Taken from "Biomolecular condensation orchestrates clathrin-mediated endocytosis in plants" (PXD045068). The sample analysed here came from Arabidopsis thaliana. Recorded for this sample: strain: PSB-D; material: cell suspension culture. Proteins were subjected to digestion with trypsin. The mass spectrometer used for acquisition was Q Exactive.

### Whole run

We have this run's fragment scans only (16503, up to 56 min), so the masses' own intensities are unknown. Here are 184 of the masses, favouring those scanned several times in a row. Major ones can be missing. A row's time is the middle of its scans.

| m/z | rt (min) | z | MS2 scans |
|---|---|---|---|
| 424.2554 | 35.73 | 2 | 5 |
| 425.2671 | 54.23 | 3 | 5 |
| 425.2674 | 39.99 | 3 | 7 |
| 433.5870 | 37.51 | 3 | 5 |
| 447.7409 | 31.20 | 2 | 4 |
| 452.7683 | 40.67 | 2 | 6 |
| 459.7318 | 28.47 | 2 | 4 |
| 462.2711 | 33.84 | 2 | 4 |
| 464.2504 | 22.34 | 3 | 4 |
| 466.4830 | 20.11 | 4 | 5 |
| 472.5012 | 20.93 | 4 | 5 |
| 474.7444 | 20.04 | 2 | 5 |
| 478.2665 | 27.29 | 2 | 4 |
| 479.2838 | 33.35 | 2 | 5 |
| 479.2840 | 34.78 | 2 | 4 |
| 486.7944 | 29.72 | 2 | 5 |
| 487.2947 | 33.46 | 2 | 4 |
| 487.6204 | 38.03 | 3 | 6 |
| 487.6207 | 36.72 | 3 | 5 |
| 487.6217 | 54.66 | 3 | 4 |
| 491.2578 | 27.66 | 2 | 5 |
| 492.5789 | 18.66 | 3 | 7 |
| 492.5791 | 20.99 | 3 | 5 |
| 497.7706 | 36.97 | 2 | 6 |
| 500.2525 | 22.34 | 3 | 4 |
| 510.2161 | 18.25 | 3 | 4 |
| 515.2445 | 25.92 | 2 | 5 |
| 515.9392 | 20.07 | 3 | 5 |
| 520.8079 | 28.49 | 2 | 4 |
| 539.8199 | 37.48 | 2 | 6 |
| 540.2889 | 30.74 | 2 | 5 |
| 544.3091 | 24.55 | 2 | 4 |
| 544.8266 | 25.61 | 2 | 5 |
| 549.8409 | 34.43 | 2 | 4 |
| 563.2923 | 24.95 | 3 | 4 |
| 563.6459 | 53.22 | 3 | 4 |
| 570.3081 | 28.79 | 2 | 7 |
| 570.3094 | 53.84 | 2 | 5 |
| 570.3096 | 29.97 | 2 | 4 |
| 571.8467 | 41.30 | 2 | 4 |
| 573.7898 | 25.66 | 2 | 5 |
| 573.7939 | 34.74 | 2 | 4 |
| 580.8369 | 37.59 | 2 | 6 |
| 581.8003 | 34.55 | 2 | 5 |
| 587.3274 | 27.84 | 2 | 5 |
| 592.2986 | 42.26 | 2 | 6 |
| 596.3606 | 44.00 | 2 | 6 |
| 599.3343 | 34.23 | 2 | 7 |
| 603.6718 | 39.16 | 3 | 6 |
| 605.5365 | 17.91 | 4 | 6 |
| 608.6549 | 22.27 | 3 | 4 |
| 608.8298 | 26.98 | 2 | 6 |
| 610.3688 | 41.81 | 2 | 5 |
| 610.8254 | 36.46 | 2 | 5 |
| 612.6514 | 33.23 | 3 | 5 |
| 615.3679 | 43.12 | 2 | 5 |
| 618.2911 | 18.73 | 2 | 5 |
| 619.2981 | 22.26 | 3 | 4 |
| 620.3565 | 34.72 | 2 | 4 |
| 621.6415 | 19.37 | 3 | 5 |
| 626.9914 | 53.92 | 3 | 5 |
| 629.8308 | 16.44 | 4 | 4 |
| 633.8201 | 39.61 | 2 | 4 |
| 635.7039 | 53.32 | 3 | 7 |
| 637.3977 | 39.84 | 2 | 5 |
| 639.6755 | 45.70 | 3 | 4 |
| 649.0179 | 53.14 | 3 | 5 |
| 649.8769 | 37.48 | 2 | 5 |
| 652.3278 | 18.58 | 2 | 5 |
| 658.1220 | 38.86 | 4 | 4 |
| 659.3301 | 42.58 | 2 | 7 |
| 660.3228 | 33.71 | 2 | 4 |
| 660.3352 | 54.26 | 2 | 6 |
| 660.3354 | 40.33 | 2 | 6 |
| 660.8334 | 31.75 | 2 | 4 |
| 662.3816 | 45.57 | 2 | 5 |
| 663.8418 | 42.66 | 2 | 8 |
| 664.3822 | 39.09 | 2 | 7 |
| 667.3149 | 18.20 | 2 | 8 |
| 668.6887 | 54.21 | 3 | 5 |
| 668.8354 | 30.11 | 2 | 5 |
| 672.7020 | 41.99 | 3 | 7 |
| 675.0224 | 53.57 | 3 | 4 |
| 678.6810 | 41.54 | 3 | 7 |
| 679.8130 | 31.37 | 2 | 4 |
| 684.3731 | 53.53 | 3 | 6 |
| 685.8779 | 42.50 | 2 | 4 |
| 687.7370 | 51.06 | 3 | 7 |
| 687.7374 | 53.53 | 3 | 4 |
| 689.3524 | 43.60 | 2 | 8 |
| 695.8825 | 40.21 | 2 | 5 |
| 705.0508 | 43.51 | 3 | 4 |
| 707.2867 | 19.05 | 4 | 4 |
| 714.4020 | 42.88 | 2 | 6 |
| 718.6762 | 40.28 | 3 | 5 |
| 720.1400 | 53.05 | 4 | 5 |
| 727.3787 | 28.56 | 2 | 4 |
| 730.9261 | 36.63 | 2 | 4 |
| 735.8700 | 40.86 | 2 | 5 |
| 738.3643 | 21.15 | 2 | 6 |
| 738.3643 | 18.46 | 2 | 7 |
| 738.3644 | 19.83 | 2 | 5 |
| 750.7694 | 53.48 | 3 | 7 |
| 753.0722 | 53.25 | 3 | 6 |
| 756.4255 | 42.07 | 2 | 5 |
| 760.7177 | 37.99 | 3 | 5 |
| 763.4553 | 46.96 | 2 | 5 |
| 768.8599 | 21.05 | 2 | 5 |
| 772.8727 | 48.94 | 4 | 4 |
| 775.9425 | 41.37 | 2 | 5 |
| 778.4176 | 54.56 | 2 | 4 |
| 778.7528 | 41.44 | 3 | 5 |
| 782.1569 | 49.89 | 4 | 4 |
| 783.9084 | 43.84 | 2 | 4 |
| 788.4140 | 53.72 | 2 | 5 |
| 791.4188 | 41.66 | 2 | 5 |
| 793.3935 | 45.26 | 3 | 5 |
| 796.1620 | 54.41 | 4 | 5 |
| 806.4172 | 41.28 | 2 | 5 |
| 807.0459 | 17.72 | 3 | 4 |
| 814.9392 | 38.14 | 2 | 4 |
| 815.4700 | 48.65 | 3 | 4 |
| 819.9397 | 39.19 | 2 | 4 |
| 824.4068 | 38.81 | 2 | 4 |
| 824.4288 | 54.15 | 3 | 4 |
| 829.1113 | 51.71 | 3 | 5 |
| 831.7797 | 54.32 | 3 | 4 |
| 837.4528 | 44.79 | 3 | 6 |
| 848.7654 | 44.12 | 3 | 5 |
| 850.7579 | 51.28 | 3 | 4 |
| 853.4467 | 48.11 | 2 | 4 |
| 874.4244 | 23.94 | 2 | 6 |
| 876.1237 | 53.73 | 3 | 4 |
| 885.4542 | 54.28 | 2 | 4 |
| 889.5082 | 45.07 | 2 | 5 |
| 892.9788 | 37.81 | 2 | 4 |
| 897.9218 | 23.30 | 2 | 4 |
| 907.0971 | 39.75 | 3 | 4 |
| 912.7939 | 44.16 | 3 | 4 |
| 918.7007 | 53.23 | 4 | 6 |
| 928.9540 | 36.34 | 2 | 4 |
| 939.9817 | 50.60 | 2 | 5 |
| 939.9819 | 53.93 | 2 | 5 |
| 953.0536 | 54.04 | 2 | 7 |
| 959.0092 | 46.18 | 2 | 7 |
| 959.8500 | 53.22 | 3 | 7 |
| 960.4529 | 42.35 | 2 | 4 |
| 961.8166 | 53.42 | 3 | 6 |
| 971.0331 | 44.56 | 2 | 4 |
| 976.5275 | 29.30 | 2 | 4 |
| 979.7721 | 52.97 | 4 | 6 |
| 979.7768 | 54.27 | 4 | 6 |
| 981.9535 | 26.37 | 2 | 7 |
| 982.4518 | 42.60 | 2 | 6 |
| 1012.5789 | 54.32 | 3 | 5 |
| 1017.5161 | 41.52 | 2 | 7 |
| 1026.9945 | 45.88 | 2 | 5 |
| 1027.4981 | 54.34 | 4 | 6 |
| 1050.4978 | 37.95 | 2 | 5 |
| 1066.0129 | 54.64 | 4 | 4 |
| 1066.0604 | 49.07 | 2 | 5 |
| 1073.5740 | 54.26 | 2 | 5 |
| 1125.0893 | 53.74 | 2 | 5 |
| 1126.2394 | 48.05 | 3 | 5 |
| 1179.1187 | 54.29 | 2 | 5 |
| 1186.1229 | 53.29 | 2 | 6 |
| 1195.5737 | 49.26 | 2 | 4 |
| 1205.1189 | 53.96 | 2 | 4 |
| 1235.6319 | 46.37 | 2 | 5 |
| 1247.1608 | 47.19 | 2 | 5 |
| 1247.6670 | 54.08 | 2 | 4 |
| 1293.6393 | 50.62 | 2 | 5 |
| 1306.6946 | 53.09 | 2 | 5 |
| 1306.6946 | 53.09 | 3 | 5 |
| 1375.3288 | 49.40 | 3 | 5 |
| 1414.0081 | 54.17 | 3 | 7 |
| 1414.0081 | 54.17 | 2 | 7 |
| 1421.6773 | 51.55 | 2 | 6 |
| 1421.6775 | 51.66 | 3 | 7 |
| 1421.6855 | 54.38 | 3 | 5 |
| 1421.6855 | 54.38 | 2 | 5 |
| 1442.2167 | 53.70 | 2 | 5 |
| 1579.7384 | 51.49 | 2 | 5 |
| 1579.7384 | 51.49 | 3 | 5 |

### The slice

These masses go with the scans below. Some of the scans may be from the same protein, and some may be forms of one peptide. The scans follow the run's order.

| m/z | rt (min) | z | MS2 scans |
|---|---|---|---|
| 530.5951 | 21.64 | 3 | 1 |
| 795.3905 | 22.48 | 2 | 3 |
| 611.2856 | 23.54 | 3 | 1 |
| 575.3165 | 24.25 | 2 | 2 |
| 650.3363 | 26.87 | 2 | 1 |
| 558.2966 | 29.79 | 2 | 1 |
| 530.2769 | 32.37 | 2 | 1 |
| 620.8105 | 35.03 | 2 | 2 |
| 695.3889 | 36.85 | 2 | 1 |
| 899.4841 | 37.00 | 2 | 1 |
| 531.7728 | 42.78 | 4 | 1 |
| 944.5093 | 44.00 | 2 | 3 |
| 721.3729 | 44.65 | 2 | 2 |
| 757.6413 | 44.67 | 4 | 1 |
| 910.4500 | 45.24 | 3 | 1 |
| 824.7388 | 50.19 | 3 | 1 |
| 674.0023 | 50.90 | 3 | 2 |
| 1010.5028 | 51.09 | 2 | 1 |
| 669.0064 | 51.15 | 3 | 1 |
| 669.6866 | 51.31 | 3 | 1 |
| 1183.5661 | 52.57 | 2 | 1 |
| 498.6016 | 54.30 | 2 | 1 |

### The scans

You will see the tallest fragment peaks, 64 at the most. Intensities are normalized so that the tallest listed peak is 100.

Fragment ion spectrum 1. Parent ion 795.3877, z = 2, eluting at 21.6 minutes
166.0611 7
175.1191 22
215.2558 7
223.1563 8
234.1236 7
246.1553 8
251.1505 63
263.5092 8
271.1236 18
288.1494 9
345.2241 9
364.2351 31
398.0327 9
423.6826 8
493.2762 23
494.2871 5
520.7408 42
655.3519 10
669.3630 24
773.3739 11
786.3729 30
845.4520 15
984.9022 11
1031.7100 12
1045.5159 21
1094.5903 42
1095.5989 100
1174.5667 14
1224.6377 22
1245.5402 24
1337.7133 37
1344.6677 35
Best candidate: MRQEAEAQATEVAR
ID confidence: 99%
Protein: SH3 domain-containing protein 2 (SH3P2, Q8VWF1)
Explained peaks: 175.1191 [y1] | 246.1553 [y2] | 345.2241 [y3] | 845.4520 [y8] | 1045.5159 [y10] | 1174.5667 [y11] | 288.1494 [b2] | 1245.5402 [b11] | 271.1236 [b2-NH3] | 786.3729 [p-H2O^2]

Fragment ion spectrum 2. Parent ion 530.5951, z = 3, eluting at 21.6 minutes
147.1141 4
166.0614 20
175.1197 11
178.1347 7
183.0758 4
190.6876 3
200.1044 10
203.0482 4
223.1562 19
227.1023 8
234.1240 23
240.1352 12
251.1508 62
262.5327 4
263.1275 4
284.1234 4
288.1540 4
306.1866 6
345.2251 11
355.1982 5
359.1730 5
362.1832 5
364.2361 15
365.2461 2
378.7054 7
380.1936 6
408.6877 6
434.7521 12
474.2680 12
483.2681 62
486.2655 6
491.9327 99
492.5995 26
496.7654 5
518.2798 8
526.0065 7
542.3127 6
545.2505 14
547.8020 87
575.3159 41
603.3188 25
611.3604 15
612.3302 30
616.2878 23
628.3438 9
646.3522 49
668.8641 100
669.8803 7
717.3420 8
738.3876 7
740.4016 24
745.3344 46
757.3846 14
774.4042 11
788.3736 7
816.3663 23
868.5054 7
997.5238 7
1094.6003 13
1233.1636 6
Best candidate: MRQEAEAQATEVAR
ID confidence: 99%
Protein: SH3 domain-containing protein 2 (SH3P2, Q8VWF1)
Explained peaks: 175.1197 [y1] | 345.2251 [y3] | 474.2680 [y4] | 575.3159 [y5] | 646.3522 [y6] | 774.4042 [y7] | 545.2505 [b4] | 616.2878 [b5] | 745.3344 [b6] | 816.3663 [b7] | 408.6877 [b7^2] | 628.3438 [y6-H2O] | 757.3846 [y7-NH3] | 378.7054 [y7-H2O^2] | 788.3736 [a7]
Likely interfering peptide: LHLEPEKEKPNPR, 3+, precursor 529.63. Ions: 251.1508 [b2] | 364.2361 [b3] | 483.2681 [y4] | 611.3604 [y5] | 740.4016 [y6] | 868.5054 [y7] | 1094.6003 [y9]

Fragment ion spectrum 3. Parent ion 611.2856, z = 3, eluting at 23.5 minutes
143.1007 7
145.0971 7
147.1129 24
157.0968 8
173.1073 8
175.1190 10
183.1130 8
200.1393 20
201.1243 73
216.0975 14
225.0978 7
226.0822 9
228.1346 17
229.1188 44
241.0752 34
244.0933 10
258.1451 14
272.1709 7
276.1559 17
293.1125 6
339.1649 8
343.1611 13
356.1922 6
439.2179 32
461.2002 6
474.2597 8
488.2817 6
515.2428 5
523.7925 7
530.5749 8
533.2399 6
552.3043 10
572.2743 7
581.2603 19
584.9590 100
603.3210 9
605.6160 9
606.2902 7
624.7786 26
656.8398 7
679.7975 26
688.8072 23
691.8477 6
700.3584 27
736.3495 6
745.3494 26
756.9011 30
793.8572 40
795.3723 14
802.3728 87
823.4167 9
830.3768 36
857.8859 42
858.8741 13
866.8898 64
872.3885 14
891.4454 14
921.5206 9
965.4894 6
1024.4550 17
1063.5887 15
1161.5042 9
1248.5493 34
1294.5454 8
Best candidate: VENLQSHDNNEIYEK
ID confidence: 99%
Protein: Importin subunit alpha-4 (IMPA4, O80480)
Explained peaks: 147.1129 [y1] | 276.1559 [y2] | 439.2179 [y3] | 552.3043 [y4] | 1024.4550 [y8] | 1161.5042 [y9] | 581.2603 [y9^2] | 1248.5493 [y10] | 624.7786 [y10^2] | 688.8072 [y11^2] | 745.3494 [y12^2] | 802.3728 [y13^2] | 866.8898 [y14^2] | 229.1188 [b2] | 343.1611 [b3] | 258.1451 [y2-H2O] | 679.7975 [y11-H2O^2] | 736.3495 [y12-H2O^2] | 793.8572 [y13-NH3^2] | 857.8859 [y14-H2O^2] | 201.1243 [a2] | 605.6160 [p-NH3^3] | 200.1393 [internal-NL-CO] | 216.0975 [internal-QS] | 225.0978 [internal-SH] | 226.0822 [internal-EN-H2O] | 228.1346 [internal-NL] | 244.0933 [internal-EN] | 293.1125 [internal-YE] | 356.1922 [internal-NLQ]

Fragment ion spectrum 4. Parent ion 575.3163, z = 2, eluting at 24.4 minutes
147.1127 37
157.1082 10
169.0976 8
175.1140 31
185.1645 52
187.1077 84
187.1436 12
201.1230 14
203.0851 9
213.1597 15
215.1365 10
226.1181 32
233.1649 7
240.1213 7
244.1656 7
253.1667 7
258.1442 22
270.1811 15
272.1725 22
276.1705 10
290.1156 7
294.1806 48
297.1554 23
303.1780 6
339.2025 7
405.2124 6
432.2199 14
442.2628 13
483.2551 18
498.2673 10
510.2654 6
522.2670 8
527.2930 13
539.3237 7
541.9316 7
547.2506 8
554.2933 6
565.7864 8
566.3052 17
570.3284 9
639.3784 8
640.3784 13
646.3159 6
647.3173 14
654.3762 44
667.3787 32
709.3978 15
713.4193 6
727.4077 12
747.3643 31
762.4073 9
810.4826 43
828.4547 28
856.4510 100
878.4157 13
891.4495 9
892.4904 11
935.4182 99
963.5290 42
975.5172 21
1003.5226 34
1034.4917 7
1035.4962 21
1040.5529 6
Best candidate: LRQELSEFK
ID confidence: 99%
Protein: E3 ubiquitin-protein ligase BRE1-like 1 (HUB1, Q8RXD6)
Explained peaks: 147.1127 [y1] | 294.1806 [y2] | 527.2930 [b4] | 640.3784 [b5] | 727.4077 [b6] | 856.4510 [b7] | 1003.5226 [b8] | 276.1705 [y2-H2O] | 405.2124 [y3-H2O] | 253.1667 [b2-NH3] | 709.3978 [b6-H2O] | 828.4547 [a7] | 566.3052 [p-H2O^2]

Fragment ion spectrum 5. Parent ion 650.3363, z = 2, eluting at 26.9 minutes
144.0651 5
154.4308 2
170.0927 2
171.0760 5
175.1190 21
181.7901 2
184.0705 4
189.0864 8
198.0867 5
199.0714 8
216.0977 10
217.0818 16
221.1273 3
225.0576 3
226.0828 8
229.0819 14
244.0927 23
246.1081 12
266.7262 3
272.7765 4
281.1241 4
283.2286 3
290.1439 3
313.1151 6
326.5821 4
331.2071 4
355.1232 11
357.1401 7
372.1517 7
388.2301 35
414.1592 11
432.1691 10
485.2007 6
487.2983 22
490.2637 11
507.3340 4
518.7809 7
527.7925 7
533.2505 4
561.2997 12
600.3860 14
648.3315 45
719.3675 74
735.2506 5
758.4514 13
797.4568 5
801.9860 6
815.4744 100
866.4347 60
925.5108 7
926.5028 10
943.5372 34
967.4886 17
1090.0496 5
Best candidate: [+42.0106]-ADQQGGTIVGGVR
ID confidence: 99%
Protein: Cysteine proteinase inhibitor (C24_LOCUS21903, A0A5S9Y3G5)
Explained peaks: 175.1190 [y1] | 331.2071 [y3] | 388.2301 [y4] | 487.2983 [y5] | 600.3860 [y6] | 758.4514 [y8] | 815.4744 [y9] | 943.5372 [y10] | 229.0819 [b2] | 357.1401 [b3] | 485.2007 [b4] | 797.4568 [y9-H2O] | 926.5028 [y10-NH3] | 198.0867 [internal-GGT-H2O] | 216.0977 [internal-GGT] | 244.0927 [internal-DQ] | 372.1517 [internal-DQQ]
Likely interfering peptide: DTNTFASASLDR, 2+, precursor 649.30. Ions: 217.0818 [b2] | 290.1439 [y2] | 432.1691 [b4] | 490.2637 [y4] | 561.2997 [y5] | 648.3315 [y6] | 719.3675 [y7] | 866.4347 [y8] | 967.4886 [y9]

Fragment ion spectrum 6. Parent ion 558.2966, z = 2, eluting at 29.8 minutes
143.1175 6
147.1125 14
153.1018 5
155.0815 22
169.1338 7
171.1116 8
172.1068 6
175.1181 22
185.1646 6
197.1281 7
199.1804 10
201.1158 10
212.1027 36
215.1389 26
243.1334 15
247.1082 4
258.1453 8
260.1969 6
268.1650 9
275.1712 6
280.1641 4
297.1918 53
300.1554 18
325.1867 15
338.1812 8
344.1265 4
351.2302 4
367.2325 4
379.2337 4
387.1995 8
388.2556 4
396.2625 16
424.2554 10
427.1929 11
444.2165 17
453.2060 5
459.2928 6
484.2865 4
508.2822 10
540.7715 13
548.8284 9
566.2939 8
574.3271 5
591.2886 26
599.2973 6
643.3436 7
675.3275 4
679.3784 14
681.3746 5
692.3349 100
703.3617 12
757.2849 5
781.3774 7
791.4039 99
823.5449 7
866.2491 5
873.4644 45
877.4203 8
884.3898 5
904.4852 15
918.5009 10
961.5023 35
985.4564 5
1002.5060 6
Best candidate: GPGLVTFGPDR
ID confidence: 99%
Protein: Serine/threonine-protein phosphatase BSL1 (BSL1, Q8L7U5) (or a close relative)
Explained peaks: 175.1181 [y1] | 387.1995 [y3] | 444.2165 [y4] | 591.2886 [y5] | 692.3349 [y6] | 791.4039 [y7] | 904.4852 [y8] | 961.5023 [y9] | 155.0815 [b2] | 212.1027 [b3] | 325.1867 [b4] | 424.2554 [b5] | 427.1929 [y4-NH3] | 297.1918 [a4] | 396.2625 [a5] | 143.1175 [internal-GL-CO] | 171.1116 [internal-GL] | 268.1650 [internal-PGL] | 367.2325 [internal-PGLV]

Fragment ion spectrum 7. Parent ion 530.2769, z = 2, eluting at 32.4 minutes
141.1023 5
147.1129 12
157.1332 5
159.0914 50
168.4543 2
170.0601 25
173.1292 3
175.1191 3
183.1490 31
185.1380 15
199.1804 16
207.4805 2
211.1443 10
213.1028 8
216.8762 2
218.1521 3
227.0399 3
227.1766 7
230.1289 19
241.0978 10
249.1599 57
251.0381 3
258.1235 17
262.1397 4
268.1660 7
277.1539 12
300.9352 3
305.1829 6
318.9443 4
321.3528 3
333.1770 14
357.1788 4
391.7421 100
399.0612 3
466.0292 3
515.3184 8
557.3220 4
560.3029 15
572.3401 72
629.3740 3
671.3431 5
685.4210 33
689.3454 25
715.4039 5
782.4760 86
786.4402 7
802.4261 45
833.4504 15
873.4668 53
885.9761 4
Best candidate: WAIENLADK
ID confidence: 99%
Protein: hypothetical protein (AXX17_At3g48390, A0A384LEC5)
Explained peaks: 147.1129 [y1] | 262.1397 [y2] | 333.1770 [y3] | 560.3029 [y5] | 689.3454 [y6] | 802.4261 [y7] | 873.4668 [y8] | 258.1235 [b2] | 230.1289 [a2] | 357.1788 [internal-IEN] | 159.0914 [imm(W)]
Likely interfering peptide: YLPLGPISAK, 2+, precursor 529.82. Ions: 277.1539 [b2] | 305.1829 [y3] | 515.3184 [y5] | 572.3401 [y6] | 685.4210 [y7] | 782.4760 [y8]

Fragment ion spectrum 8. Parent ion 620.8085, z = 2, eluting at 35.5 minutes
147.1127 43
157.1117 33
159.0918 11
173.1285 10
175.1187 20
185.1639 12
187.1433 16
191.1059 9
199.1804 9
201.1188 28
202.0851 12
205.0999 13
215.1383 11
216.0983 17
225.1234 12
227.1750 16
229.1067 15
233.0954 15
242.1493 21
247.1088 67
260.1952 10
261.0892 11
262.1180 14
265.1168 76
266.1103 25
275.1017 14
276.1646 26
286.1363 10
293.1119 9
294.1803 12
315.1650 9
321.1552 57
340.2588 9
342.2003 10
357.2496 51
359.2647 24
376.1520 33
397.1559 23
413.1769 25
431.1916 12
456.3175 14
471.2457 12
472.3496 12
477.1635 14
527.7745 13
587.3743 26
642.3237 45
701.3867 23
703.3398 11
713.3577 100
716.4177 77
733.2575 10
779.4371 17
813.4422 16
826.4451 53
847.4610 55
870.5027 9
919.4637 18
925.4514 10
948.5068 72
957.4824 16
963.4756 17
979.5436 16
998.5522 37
Best candidate: EYTMEDILVK
ID confidence: 99%
Protein: Ubiquitin-conjugating enzyme E2 variant 1A (UEV1A, Q93YP0)
Explained peaks: 147.1127 [y1] | 359.2647 [y3] | 472.3496 [y4] | 587.3743 [y5] | 716.4177 [y6] | 847.4610 [y7] | 948.5068 [y8] | 293.1119 [b2] | 275.1017 [b2-H2O] | 376.1520 [b3-H2O] | 265.1168 [a2] | 342.2003 [internal-DIL] | 471.2457 [internal-EDIL] | 477.1635 [internal-TMED]

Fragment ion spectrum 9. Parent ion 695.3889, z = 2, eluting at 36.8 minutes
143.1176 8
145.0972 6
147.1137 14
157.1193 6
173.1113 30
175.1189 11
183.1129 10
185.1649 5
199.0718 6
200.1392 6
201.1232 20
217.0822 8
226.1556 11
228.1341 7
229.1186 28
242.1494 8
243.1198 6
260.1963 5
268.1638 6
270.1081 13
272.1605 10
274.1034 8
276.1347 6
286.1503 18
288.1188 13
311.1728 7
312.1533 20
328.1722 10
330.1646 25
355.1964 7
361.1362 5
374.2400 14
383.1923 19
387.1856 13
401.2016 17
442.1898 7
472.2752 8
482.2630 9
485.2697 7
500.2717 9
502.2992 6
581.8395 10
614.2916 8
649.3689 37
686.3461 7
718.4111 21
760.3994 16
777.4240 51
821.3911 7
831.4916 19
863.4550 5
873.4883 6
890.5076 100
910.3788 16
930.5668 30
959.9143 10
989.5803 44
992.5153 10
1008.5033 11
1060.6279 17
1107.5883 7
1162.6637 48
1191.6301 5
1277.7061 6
Best candidate: LDTAVLQFQNLK
ID confidence: 99%
Protein: E3 ubiquitin-protein ligase BRE1-like 1 (HUB1, Q8RXD6)
Explained peaks: 147.1137 [y1] | 260.1963 [y2] | 374.2400 [y3] | 502.2992 [y4] | 649.3689 [y5] | 777.4240 [y6] | 890.5076 [y7] | 989.5803 [y8] | 1060.6279 [y9] | 229.1186 [b2] | 330.1646 [b3] | 401.2016 [b4] | 500.2717 [b5] | 485.2697 [y4-NH3] | 760.3994 [y6-NH3] | 873.4883 [y7-NH3] | 312.1533 [b3-H2O] | 383.1923 [b4-H2O] | 482.2630 [b5-H2O] | 201.1232 [a2] | 472.2752 [a5] | 199.0718 [internal-DT-H2O] | 200.1392 [internal-NL-CO] | 217.0822 [internal-DT] | 228.1341 [internal-NL] | 242.1494 [internal-LQ] | 270.1081 [internal-DTA-H2O] | 272.1605 [internal-TAV] | 276.1347 [internal-QF] | 288.1188 [internal-DTA] | 387.1856 [internal-DTAV]

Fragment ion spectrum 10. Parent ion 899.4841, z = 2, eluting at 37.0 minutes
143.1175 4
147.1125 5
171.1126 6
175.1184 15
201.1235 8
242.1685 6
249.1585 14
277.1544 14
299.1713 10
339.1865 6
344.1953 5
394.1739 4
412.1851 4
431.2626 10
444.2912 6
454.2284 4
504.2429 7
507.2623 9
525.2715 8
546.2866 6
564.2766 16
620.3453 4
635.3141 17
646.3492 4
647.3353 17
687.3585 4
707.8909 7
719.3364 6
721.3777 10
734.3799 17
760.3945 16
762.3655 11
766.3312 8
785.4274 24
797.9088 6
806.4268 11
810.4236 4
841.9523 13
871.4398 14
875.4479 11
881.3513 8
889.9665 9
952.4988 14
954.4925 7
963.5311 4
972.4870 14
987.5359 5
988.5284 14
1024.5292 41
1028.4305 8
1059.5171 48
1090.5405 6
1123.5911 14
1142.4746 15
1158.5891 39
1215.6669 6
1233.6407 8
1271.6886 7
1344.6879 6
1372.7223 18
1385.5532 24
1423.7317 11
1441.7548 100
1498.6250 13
Best candidate: DLKPENLLLDTN[+0.9840]GNLK
ID confidence: 98%
Protein: CBL-interacting serine/threonine-protein kinase 24 (CIPK24, Q9LDI3)
Explained peaks: 147.1125 [y1] | 431.2626 [y4] | 546.2866 [y5] | 647.3353 [y6] | 762.3655 [y7] | 875.4479 [y8] | 988.5284 [y9] | 1215.6669 [y11] | 1344.6879 [y12] | 1441.7548 [y13] | 721.3777 [y13^2] | 785.4274 [y14^2] | 810.4236 [b7] | 1423.7317 [y13-H2O] | 201.1235 [a2] | 454.2284 [internal-PENL]

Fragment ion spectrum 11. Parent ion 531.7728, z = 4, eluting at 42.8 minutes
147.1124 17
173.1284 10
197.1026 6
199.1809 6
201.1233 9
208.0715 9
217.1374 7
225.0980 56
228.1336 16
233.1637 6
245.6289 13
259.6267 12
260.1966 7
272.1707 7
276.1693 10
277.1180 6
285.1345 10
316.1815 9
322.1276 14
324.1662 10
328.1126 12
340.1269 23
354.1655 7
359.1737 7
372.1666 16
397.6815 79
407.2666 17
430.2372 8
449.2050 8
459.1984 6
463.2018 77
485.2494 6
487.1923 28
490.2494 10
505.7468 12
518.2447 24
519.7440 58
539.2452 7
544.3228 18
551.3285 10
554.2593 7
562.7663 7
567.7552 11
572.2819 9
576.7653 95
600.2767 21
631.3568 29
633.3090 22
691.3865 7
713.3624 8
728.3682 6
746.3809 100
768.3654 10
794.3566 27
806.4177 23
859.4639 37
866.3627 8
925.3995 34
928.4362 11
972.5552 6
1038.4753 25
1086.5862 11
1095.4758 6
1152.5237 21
Best candidate: SHVGHFEMLNLLDSHFLK
ID confidence: 99%
Protein: Zinc finger CCCH domain-containing protein 19 (NERD, Q9SIV5)
Explained peaks: 147.1124 [y1] | 260.1966 [y2] | 407.2666 [y3] | 544.3228 [y4] | 631.3568 [y5] | 316.1815 [y5^2] | 746.3809 [y6] | 859.4639 [y7] | 430.2372 [y7^2] | 972.5552 [y8] | 1086.5862 [y9] | 225.0980 [b2] | 324.1662 [b3] | 518.2447 [b5] | 259.6267 [b5^2] | 794.3566 [b7] | 397.6815 [b7^2] | 925.3995 [b8] | 463.2018 [b8^2] | 1038.4753 [b9] | 519.7440 [b9^2] | 1152.5237 [b10] | 576.7653 [b10^2] | 633.3090 [b11^2] | 728.3682 [y6-H2O] | 567.7552 [b10-H2O^2] | 197.1026 [a2] | 490.2494 [a5] | 228.1336 [internal-LN] | 277.1180 [internal-FE] | 285.1345 [internal-HF] | 340.1269 [internal-DSH] | 359.1737 [internal-MLN] | 372.1666 [internal-SHF] | 485.2494 [internal-SHFL] | 487.1923 [internal-DSHF]

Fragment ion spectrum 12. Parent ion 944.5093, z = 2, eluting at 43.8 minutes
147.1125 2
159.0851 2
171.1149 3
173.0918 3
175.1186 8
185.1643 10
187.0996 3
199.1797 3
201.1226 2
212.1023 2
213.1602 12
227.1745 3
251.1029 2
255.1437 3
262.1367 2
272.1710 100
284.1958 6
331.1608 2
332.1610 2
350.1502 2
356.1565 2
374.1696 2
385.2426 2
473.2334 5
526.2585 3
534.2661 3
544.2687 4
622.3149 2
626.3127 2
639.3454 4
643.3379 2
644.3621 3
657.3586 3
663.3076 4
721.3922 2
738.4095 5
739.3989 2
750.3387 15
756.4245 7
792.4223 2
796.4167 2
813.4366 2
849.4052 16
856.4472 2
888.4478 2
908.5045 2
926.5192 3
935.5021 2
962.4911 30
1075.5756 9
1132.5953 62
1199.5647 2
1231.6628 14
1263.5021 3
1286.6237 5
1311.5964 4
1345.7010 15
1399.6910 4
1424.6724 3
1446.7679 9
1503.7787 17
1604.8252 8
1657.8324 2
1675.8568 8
Best candidate: LAGVTNTVHSYDILTRK
ID confidence: 75%
Other contenders: LAVGTNTVHSYDILTRK [5%]
Protein: Serine/threonine-protein phosphatase BSL1 (BSL1, Q8L7U5), if the peptide is right
Explained peaks (first sequence): 147.1125 [y1] | 908.5045 [y7] | 1132.5953 [y9] | 1231.6628 [y10] | 1446.7679 [y12] | 657.3586 [b7] | 756.4245 [b8] | 639.3454 [b7-H2O] | 738.4095 [b8-H2O] | 739.3989 [b8-NH3] | 962.4911 [b10-H2O] | 935.5021 [p-H2O^2]

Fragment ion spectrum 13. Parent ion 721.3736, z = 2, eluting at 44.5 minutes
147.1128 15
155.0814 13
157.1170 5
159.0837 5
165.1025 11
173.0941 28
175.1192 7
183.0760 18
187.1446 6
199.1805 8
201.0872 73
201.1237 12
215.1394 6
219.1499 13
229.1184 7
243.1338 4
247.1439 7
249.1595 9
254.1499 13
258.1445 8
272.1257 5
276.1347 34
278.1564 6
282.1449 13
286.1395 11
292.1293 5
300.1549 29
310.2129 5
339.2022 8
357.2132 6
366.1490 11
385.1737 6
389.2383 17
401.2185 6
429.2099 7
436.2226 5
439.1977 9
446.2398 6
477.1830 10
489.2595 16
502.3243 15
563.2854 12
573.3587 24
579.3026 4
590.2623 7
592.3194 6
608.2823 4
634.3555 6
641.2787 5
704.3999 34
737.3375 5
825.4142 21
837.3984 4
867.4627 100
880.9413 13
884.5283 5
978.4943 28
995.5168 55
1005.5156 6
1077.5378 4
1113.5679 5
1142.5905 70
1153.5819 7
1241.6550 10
Best candidate: EAVFQYMALLEK
ID confidence: 99%
Protein: E3 ubiquitin-protein ligase BRE1-like 1 (HUB1, Q8RXD6)
Explained peaks: 147.1128 [y1] | 389.2383 [y3] | 502.3243 [y4] | 573.3587 [y5] | 704.3999 [y6] | 867.4627 [y7] | 995.5168 [y8] | 1142.5905 [y9] | 1241.6550 [y10] | 201.0872 [b2] | 300.1549 [b3] | 258.1445 [y2-H2O] | 978.4943 [y8-NH3] | 489.2595 [y8-H2O^2] | 563.2854 [y9-NH3^2] | 183.0760 [b2-H2O] | 282.1449 [b3-H2O] | 429.2099 [b4-H2O] | 173.0941 [a2] | 215.1394 [internal-LE-CO] | 219.1499 [internal-VF-CO] | 243.1338 [internal-LE] | 247.1439 [internal-VF] | 276.1347 [internal-FQ] | 292.1293 [internal-QY] | 366.1490 [internal-YMA] | 439.1977 [internal-FQY] | 446.2398 [internal-AVFQ]

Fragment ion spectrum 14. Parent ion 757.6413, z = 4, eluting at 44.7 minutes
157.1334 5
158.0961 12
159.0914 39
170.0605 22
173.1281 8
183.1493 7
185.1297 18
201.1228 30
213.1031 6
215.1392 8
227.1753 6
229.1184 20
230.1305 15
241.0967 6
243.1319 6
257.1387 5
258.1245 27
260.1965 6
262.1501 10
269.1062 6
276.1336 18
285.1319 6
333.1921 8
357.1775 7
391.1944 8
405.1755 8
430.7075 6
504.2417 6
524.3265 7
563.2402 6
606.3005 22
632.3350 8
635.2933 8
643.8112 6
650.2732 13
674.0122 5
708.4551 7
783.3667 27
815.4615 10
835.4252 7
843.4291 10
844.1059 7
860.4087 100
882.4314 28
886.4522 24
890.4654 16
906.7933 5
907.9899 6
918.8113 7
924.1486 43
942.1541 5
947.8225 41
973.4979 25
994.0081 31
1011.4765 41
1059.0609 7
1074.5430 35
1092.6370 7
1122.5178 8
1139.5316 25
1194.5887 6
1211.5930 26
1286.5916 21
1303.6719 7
Best candidate: WAIENLADKGDTIYIIHTLPLSGDESR
ID confidence: 99%
Protein: hypothetical protein (AXX17_At3g48390, A0A384LEC5)
Explained peaks: 262.1501 [y2] | 391.1944 [y3] | 563.2402 [y5] | 650.2732 [y6] | 860.4087 [y8] | 430.7075 [y8^2] | 973.4979 [y9] | 1074.5430 [y10] | 1211.5930 [y11] | 606.3005 [y11^2] | 907.9899 [y16^2] | 994.0081 [y18^2] | 843.4291 [y23^3] | 886.4522 [y24^3] | 924.1486 [y25^3] | 947.8225 [y26^3] | 258.1245 [b2] | 1194.5887 [y11-NH3] | 230.1305 [a2] | 157.1334 [internal-AI-CO] | 173.1281 [internal-LS-CO] | 185.1297 [internal-AI] | 201.1228 [internal-LS] | 215.1392 [internal-TI] | 227.1753 [internal-II] | 243.1319 [internal-IE] | 357.1775 [internal-IEN] | 159.0914 [imm(W)]

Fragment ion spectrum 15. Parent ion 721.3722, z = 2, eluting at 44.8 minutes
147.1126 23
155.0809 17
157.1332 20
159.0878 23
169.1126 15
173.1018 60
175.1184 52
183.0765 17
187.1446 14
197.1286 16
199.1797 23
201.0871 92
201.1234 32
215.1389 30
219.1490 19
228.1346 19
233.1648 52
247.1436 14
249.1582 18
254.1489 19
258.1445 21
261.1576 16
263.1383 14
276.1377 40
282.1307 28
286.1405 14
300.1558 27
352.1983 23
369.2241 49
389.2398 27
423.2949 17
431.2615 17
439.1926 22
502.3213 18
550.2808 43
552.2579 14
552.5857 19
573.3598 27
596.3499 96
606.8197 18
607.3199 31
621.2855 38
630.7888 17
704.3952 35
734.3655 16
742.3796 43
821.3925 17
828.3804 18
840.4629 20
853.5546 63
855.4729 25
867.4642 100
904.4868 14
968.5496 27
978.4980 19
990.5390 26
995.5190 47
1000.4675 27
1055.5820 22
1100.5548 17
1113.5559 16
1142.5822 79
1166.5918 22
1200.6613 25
Same precursor as scan 13 and at about the same time. Recurring here: scan 13's y1, y3, y4, y5, y6, y7, y8 and y9.
Best candidate: EAVFQYMALLEK
ID confidence: 99%
Protein: E3 ubiquitin-protein ligase BRE1-like 1 (HUB1, Q8RXD6)
Explained peaks: 147.1126 [y1] | 389.2398 [y3] | 502.3213 [y4] | 573.3598 [y5] | 704.3952 [y6] | 867.4642 [y7] | 995.5190 [y8] | 1142.5822 [y9] | 201.0871 [b2] | 300.1558 [b3] | 1166.5918 [b10] | 258.1445 [y2-H2O] | 978.4980 [y8-NH3] | 183.0765 [b2-H2O]

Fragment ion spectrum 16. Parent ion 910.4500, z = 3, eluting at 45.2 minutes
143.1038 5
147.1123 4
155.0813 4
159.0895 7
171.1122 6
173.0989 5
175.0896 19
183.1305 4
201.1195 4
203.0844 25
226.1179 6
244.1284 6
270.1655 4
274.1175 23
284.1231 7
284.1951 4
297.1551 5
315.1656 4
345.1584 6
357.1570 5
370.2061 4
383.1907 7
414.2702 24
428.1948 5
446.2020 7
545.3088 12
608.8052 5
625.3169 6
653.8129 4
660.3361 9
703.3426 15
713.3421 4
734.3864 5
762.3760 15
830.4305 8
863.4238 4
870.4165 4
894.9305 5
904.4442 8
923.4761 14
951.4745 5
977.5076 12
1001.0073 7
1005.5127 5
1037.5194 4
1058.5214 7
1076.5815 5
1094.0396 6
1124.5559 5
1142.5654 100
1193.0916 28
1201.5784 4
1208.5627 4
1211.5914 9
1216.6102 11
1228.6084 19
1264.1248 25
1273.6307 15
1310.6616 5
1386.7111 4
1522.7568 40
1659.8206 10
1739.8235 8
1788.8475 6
Best candidate: AMAATPADVIEHPDAYVFAVDMPGIK
ID confidence: 99%
Protein: 17.7 kDa class II heat shock protein (HSP17.7, O81822)
Explained peaks: 147.1123 [y1] | 414.2702 [y4] | 545.3088 [y5] | 660.3361 [y6] | 977.5076 [y9] | 1076.5815 [y10] | 1522.7568 [y14] | 1659.8206 [y15] | 1788.8475 [y16] | 894.9305 [y16^2] | 951.4745 [y17^2] | 1001.0073 [y18^2] | 1058.5214 [y19^2] | 1094.0396 [y20^2] | 1142.5654 [y21^2] | 1193.0916 [y22^2] | 1228.6084 [y23^2] | 1264.1248 [y24^2] | 203.0844 [b2] | 274.1175 [b3] | 345.1584 [b4] | 446.2020 [b5] | 428.1948 [b5-H2O] | 175.0896 [a2] | 904.4442 [p-H2O^3] | 155.0813 [internal-PG] | 171.1122 [internal-AV] | 226.1179 [internal-AAT-H2O] | 244.1284 [internal-AAT] | 284.1231 [internal-PAD] | 383.1907 [internal-PADV] | 625.3169 [internal-PADVIE]

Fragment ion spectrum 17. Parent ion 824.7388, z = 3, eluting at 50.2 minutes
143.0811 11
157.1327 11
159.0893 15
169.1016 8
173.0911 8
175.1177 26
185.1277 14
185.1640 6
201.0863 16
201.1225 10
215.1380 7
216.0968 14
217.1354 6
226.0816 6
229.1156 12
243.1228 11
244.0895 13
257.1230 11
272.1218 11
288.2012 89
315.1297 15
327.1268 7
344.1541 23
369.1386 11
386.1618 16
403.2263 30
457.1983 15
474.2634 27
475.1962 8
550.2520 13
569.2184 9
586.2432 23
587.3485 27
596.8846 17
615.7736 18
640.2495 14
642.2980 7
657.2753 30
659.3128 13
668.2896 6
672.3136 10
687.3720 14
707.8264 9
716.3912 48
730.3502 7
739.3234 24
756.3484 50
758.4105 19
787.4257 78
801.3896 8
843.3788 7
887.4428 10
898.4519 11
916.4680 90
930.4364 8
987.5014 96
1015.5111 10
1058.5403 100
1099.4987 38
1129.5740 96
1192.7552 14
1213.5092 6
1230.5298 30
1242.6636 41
Best candidate: AANEAEAVSQQMLAAAEAEIADLR
ID confidence: 99%
Protein: E3 ubiquitin-protein ligase BRE1-like 1 (HUB1, Q8RXD6)
Explained peaks: 175.1177 [y1] | 288.2012 [y2] | 403.2263 [y3] | 474.2634 [y4] | 587.3485 [y5] | 716.3912 [y6] | 787.4257 [y7] | 916.4680 [y8] | 987.5014 [y9] | 1058.5403 [y10] | 1129.5740 [y11] | 1242.6636 [y12] | 143.0811 [b2] | 257.1230 [b3] | 386.1618 [b4] | 457.1983 [b5] | 586.2432 [b6] | 657.2753 [b7] | 756.3484 [b8] | 843.3788 [b9] | 1099.4987 [b11] | 1230.5298 [b12] | 898.4519 [y8-H2O] | 369.1386 [b4-NH3] | 569.2184 [b6-NH3] | 640.2495 [b7-NH3] | 739.3234 [b8-NH3] | 1213.5092 [b12-NH3] | 157.1327 [internal-LA-CO] | 173.0911 [internal-EA-CO] | 185.1277 [internal-LA] | 201.0863 [internal-EA] | 201.1225 [internal-DL-CO] | 216.0968 [internal-SQ] | 226.0816 [internal-NE-H2O] | 229.1156 [internal-DL] | 244.0895 [internal-NE] | 272.1218 [internal-AEA] | 315.1297 [internal-ANE] | 344.1541 [internal-SQQ] | 475.1962 [internal-SQQM]

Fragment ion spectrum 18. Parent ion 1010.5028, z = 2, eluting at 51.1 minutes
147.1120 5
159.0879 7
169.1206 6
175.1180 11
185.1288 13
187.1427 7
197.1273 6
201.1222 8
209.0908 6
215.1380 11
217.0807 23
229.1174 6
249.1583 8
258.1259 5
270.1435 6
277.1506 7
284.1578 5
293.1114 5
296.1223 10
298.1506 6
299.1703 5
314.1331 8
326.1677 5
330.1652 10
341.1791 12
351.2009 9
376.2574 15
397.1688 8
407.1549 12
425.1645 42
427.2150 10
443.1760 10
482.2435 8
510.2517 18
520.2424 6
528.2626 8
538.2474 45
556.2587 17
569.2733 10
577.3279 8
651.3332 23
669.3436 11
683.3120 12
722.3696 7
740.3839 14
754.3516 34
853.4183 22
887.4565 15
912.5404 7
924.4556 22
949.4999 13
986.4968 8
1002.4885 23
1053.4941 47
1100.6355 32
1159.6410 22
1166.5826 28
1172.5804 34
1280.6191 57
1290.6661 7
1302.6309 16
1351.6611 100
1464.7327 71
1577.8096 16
Best candidate: EPSEIIANIEAVANSMGFK
ID confidence: 99%
Protein: CBL-interacting serine/threonine-protein kinase 24 (CIPK24, Q9LDI3)
Explained peaks: 147.1120 [y1] | 351.2009 [y3] | 482.2435 [y4] | 569.2733 [y5] | 683.3120 [y6] | 754.3516 [y7] | 853.4183 [y8] | 924.4556 [y9] | 1053.4941 [y10] | 1166.5826 [y11] | 1280.6191 [y12] | 1351.6611 [y13] | 1464.7327 [y14] | 314.1331 [b3] | 443.1760 [b4] | 556.2587 [b5] | 669.3436 [b6] | 740.3839 [b7] | 277.1506 [y2-NH3] | 209.0908 [b2-H2O] | 296.1223 [b3-H2O] | 425.1645 [b4-H2O] | 538.2474 [b5-H2O] | 651.3332 [b6-H2O] | 722.3696 [b7-H2O] | 949.4999 [b9-H2O] | 528.2626 [a5] | 185.1288 [internal-IA] | 217.0807 [internal-SE] | 299.1703 [internal-IAN] | 330.1652 [internal-SEI] | 427.2150 [internal-PSEI]

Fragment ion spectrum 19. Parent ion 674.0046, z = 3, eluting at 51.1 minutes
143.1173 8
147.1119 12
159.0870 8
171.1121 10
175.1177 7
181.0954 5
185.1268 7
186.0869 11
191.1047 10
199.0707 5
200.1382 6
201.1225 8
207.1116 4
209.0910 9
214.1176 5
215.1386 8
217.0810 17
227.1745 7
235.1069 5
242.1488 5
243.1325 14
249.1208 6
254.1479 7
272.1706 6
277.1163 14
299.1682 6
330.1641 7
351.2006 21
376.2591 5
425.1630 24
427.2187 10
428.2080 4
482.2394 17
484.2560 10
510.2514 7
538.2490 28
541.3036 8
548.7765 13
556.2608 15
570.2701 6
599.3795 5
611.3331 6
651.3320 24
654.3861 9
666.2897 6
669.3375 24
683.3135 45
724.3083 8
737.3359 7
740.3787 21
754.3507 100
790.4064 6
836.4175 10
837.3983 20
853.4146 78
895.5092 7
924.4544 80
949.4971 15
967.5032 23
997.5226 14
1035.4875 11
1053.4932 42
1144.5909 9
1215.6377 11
Same neutral mass as scan 18, at another charge and at about the same time. The peaks in common include scan 18's y1, y3, y4, y6, y7, y8, y9 and y10.
Best candidate: EPSEIIANIEAVANSMGFK
ID confidence: 99%
Protein: CBL-interacting serine/threonine-protein kinase 24 (CIPK24, Q9LDI3)
Explained peaks: 147.1119 [y1] | 351.2006 [y3] | 482.2394 [y4] | 683.3135 [y6] | 754.3507 [y7] | 853.4146 [y8] | 924.4544 [y9] | 1053.4932 [y10] | 556.2608 [b5] | 669.3375 [b6] | 740.3787 [b7] | 967.5032 [b9] | 666.2897 [y6-NH3] | 1035.4875 [y10-H2O] | 209.0910 [b2-H2O] | 425.1630 [b4-H2O] | 538.2490 [b5-H2O] | 651.3320 [b6-H2O] | 836.4175 [b8-H2O] | 837.3983 [b8-NH3] | 949.4971 [b9-H2O] | 143.1173 [internal-AV-CO] | 171.1121 [internal-AV] | 185.1268 [internal-IA] | 186.0869 [internal-AN] | 199.0707 [internal-SE-H2O] | 215.1386 [internal-EI-CO] | 217.0810 [internal-SE] | 227.1745 [internal-II] | 242.1488 [internal-AVA] | 243.1325 [internal-EI] | 299.1682 [internal-IAN] | 330.1641 [internal-SEI] | 427.2187 [internal-PSEI] | 428.2080 [internal-ANIE] | 611.3331 [internal-PSEIIA]

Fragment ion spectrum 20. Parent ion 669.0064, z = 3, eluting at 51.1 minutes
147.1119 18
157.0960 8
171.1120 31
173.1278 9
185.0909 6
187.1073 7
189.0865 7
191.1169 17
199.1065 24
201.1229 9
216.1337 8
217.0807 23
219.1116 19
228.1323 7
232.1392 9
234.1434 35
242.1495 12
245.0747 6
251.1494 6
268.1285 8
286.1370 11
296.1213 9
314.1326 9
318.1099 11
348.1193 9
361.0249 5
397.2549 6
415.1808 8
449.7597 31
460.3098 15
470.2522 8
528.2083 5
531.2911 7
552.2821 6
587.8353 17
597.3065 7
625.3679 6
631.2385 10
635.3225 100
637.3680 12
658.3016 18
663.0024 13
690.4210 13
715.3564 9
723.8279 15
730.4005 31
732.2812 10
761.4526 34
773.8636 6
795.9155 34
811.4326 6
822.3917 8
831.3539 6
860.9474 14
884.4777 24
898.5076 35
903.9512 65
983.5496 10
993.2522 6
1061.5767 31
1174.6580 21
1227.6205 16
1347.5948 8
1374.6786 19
Best candidate: TPSEMADVLYHAMVLLSK
ID confidence: 99%
Protein: Histidine biosynthesis bifunctional protein hisIE, chloroplastic (HISN2, O82768)
Explained peaks: 147.1119 [y1] | 234.1434 [y2] | 460.3098 [y4] | 690.4210 [y6] | 761.4526 [y7] | 898.5076 [y8] | 449.7597 [y8^2] | 1061.5767 [y9] | 531.2911 [y9^2] | 1174.6580 [y10] | 587.8353 [y10^2] | 637.3680 [y11^2] | 730.4005 [y13^2] | 795.9155 [y14^2] | 903.9512 [y16^2] | 635.3225 [y17^3] | 199.1065 [b2] | 286.1370 [b3] | 415.1808 [b4] | 732.2812 [b7] | 831.3539 [b8] | 658.3016 [b12^2] | 723.8279 [b13^2] | 216.1337 [y2-H2O] | 268.1285 [b3-H2O] | 528.2083 [b5-H2O] | 171.1120 [a2] | 663.0024 [p-H2O^3] | 157.0960 [internal-PS-CO] | 173.1278 [internal-LS-CO] | 185.0909 [internal-PS] | 189.0865 [internal-SE-CO] | 201.1229 [internal-LS] | 217.0807 [internal-SE] | 296.1213 [internal-PSE-H2O] | 314.1326 [internal-PSE] | 318.1099 [internal-MAD] | 348.1193 [internal-SEM] | 631.2385 [internal-PSEMAD]

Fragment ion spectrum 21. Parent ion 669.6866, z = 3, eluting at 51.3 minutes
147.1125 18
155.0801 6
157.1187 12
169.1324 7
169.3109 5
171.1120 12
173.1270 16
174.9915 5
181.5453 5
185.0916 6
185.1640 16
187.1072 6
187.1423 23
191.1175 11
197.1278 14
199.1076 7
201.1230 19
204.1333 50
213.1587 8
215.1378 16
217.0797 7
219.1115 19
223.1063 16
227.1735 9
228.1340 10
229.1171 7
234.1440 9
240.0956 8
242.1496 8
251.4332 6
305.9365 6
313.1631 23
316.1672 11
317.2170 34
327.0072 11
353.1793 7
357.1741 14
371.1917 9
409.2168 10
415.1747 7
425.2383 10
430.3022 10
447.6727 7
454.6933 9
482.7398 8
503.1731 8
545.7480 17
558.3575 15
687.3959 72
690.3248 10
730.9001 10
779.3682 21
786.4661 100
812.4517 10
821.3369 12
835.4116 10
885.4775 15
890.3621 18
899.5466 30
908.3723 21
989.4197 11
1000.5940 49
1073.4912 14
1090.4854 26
Best candidate: GPGTTMEFSVTLVEQLLGK
ID confidence: 99%
Protein: Protein DJ-1 homolog B (DJ1B, Q9MAH3)
Explained peaks: 147.1125 [y1] | 204.1333 [y2] | 317.2170 [y3] | 430.3022 [y4] | 558.3575 [y5] | 687.3959 [y6] | 786.4661 [y7] | 899.5466 [y8] | 1000.5940 [y9] | 155.0801 [b2] | 821.3369 [b8] | 908.3723 [b9] | 187.1072 [y2-NH3] | 890.3621 [b9-H2O] | 989.4197 [b10-H2O] | 1090.4854 [b11-H2O] | 171.1120 [internal-LG] | 173.1270 [internal-VT-CO] | 185.1640 [internal-LV-CO] | 187.1423 [internal-TL-CO] | 197.1278 [internal-TL-H2O] | 201.1230 [internal-VT] | 213.1587 [internal-LV] | 215.1378 [internal-TL] | 227.1735 [internal-LL] | 229.1171 [internal-VE] | 242.1496 [internal-QL] | 353.1793 [internal-EQL-H2O] | 357.1741 [internal-VEQ] | 371.1917 [internal-EQL]

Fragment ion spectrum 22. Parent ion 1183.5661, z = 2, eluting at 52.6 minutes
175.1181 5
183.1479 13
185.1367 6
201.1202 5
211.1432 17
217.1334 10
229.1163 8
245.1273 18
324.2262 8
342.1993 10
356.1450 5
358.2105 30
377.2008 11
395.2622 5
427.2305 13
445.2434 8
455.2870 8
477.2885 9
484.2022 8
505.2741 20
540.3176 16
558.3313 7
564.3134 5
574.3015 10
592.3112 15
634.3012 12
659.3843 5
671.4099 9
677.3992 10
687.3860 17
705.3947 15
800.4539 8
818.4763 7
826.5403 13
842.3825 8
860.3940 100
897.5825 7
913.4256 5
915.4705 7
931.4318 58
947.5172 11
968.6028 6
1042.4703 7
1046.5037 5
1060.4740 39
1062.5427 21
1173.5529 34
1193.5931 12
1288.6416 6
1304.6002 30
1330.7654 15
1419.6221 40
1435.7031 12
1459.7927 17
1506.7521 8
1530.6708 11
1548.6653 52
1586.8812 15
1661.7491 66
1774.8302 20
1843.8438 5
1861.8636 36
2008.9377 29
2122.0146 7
Best candidate: FPIFSILEDMLEAPEEQTEK
ID confidence: 90%
Protein: 17.7 kDa class II heat shock protein (HSP17.7, O81822)
Explained peaks: 377.2008 [y3] | 634.3012 [y5] | 860.3940 [y7] | 931.4318 [y8] | 1060.4740 [y9] | 1173.5529 [y10] | 1304.6002 [y11] | 1419.6221 [y12] | 1548.6653 [y13] | 1661.7491 [y14] | 1774.8302 [y15] | 2008.9377 [y17] | 2122.0146 [y18] | 245.1273 [b2] | 358.2105 [b3] | 505.2741 [b4] | 592.3112 [b5] | 705.3947 [b6] | 818.4763 [b7] | 947.5172 [b8] | 1062.5427 [b9] | 1193.5931 [b10] | 1435.7031 [b12] | 1506.7521 [b13] | 842.3825 [y7-H2O] | 913.4256 [y8-H2O] | 1042.4703 [y9-H2O] | 1843.8438 [y16-H2O] | 574.3015 [b5-H2O] | 687.3860 [b6-H2O] | 217.1334 [a2] | 564.3134 [a5] | 677.3992 [a6] | 183.1479 [internal-PI-CO] | 201.1202 [internal-SI] | 211.1432 [internal-PI] | 356.1450 [internal-PEE] | 445.2434 [internal-PIFS] | 484.2022 [internal-PEEQ] | 671.4099 [internal-PIFSIL]

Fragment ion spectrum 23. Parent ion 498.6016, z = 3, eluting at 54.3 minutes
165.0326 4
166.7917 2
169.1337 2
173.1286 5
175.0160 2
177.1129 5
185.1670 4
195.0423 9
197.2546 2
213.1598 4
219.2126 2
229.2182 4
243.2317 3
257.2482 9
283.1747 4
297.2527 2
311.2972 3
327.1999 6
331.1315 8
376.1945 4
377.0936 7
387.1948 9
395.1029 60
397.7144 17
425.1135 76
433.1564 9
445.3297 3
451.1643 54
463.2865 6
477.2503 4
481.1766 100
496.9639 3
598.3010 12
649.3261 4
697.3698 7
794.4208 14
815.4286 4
Best candidate: no peptide assigned

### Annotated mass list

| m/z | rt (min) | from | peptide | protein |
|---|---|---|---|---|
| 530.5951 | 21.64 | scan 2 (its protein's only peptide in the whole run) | MRQEAEAQATEVAR | SH3P2 (rests on one peptide) |
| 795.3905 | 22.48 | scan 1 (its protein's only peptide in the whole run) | MRQEAEAQATEVAR | SH3P2 (rests on one peptide) |
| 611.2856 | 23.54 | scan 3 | VENLQSHDNNEIYEK | IMPA4 |
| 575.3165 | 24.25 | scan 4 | LRQELSEFK | HUB1 |
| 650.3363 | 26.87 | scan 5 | [+42.0106]-ADQQGGTIVGGVR | Cysteine proteinase inhibitor (A0A5S9Y3G5) |
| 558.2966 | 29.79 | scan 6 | GPGLVTFGPDR | BSL1 (or a close relative) |
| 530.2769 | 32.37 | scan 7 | WAIENLADK | hypothetical protein (A0A384LEC5) |
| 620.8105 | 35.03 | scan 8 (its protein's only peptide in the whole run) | EYTMEDILVK | UEV1A (rests on one peptide) |
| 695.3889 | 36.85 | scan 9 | LDTAVLQFQNLK | HUB1 |
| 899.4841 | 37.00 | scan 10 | DLKPENLLLDTN[+0.9840]GNLK | CIPK24 |
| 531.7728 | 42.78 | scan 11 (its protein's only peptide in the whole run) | SHVGHFEMLNLLDSHFLK | NERD (rests on one peptide) |
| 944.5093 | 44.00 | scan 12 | LAGVTNTVHSYDILTRK (uncertain) | BSL1, if the peptide is right |
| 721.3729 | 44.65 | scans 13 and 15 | EAVFQYMALLEK | HUB1 |
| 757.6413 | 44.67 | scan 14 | WAIENLADKGDTIYIIHTLPLSGDESR | hypothetical protein (A0A384LEC5) |
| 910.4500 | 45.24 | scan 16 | AMAATPADVIEHPDAYVFAVDMPGIK | HSP17.7 |
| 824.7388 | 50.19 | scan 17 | AANEAEAVSQQMLAAAEAEIADLR | HUB1 |
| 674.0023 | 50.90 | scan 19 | EPSEIIANIEAVANSMGFK | CIPK24 |
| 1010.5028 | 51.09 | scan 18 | EPSEIIANIEAVANSMGFK | CIPK24 |
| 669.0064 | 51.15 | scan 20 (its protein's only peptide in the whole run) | TPSEMADVLYHAMVLLSK | HISN2 (rests on one peptide) |
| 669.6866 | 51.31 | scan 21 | GPGTTMEFSVTLVEQLLGK | DJ1B |
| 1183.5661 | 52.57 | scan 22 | FPIFSILEDMLEAPEEQTEK | HSP17.7 |
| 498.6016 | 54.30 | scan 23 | unlabelled | - |

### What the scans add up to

- Scans 4, 9, 13, 15 and 17: 4 peptides of E3 ubiquitin-protein ligase BRE1-like 1 (HUB1, Q8RXD6). These scans cover residues 40-51, 369-380, 582-605 and 813-821 of its 878 residues.
- Scans 7 and 14: 2 peptides of hypothetical protein (AXX17_At3g48390, A0A384LEC5). These scans cover residues 23-49 of its 160 residues.
- Scans 10, 18 and 19: 2 peptides of CBL-interacting serine/threonine-protein kinase 24 (CIPK24, Q9LDI3). These scans cover residues 134-149 and 346-364 of its 446 residues.
- Scans 16 and 22: 2 peptides of 17.7 kDa class II heat shock protein (HSP17.7, O81822). These scans cover residues 8-27 and 42-67 of its 156 residues.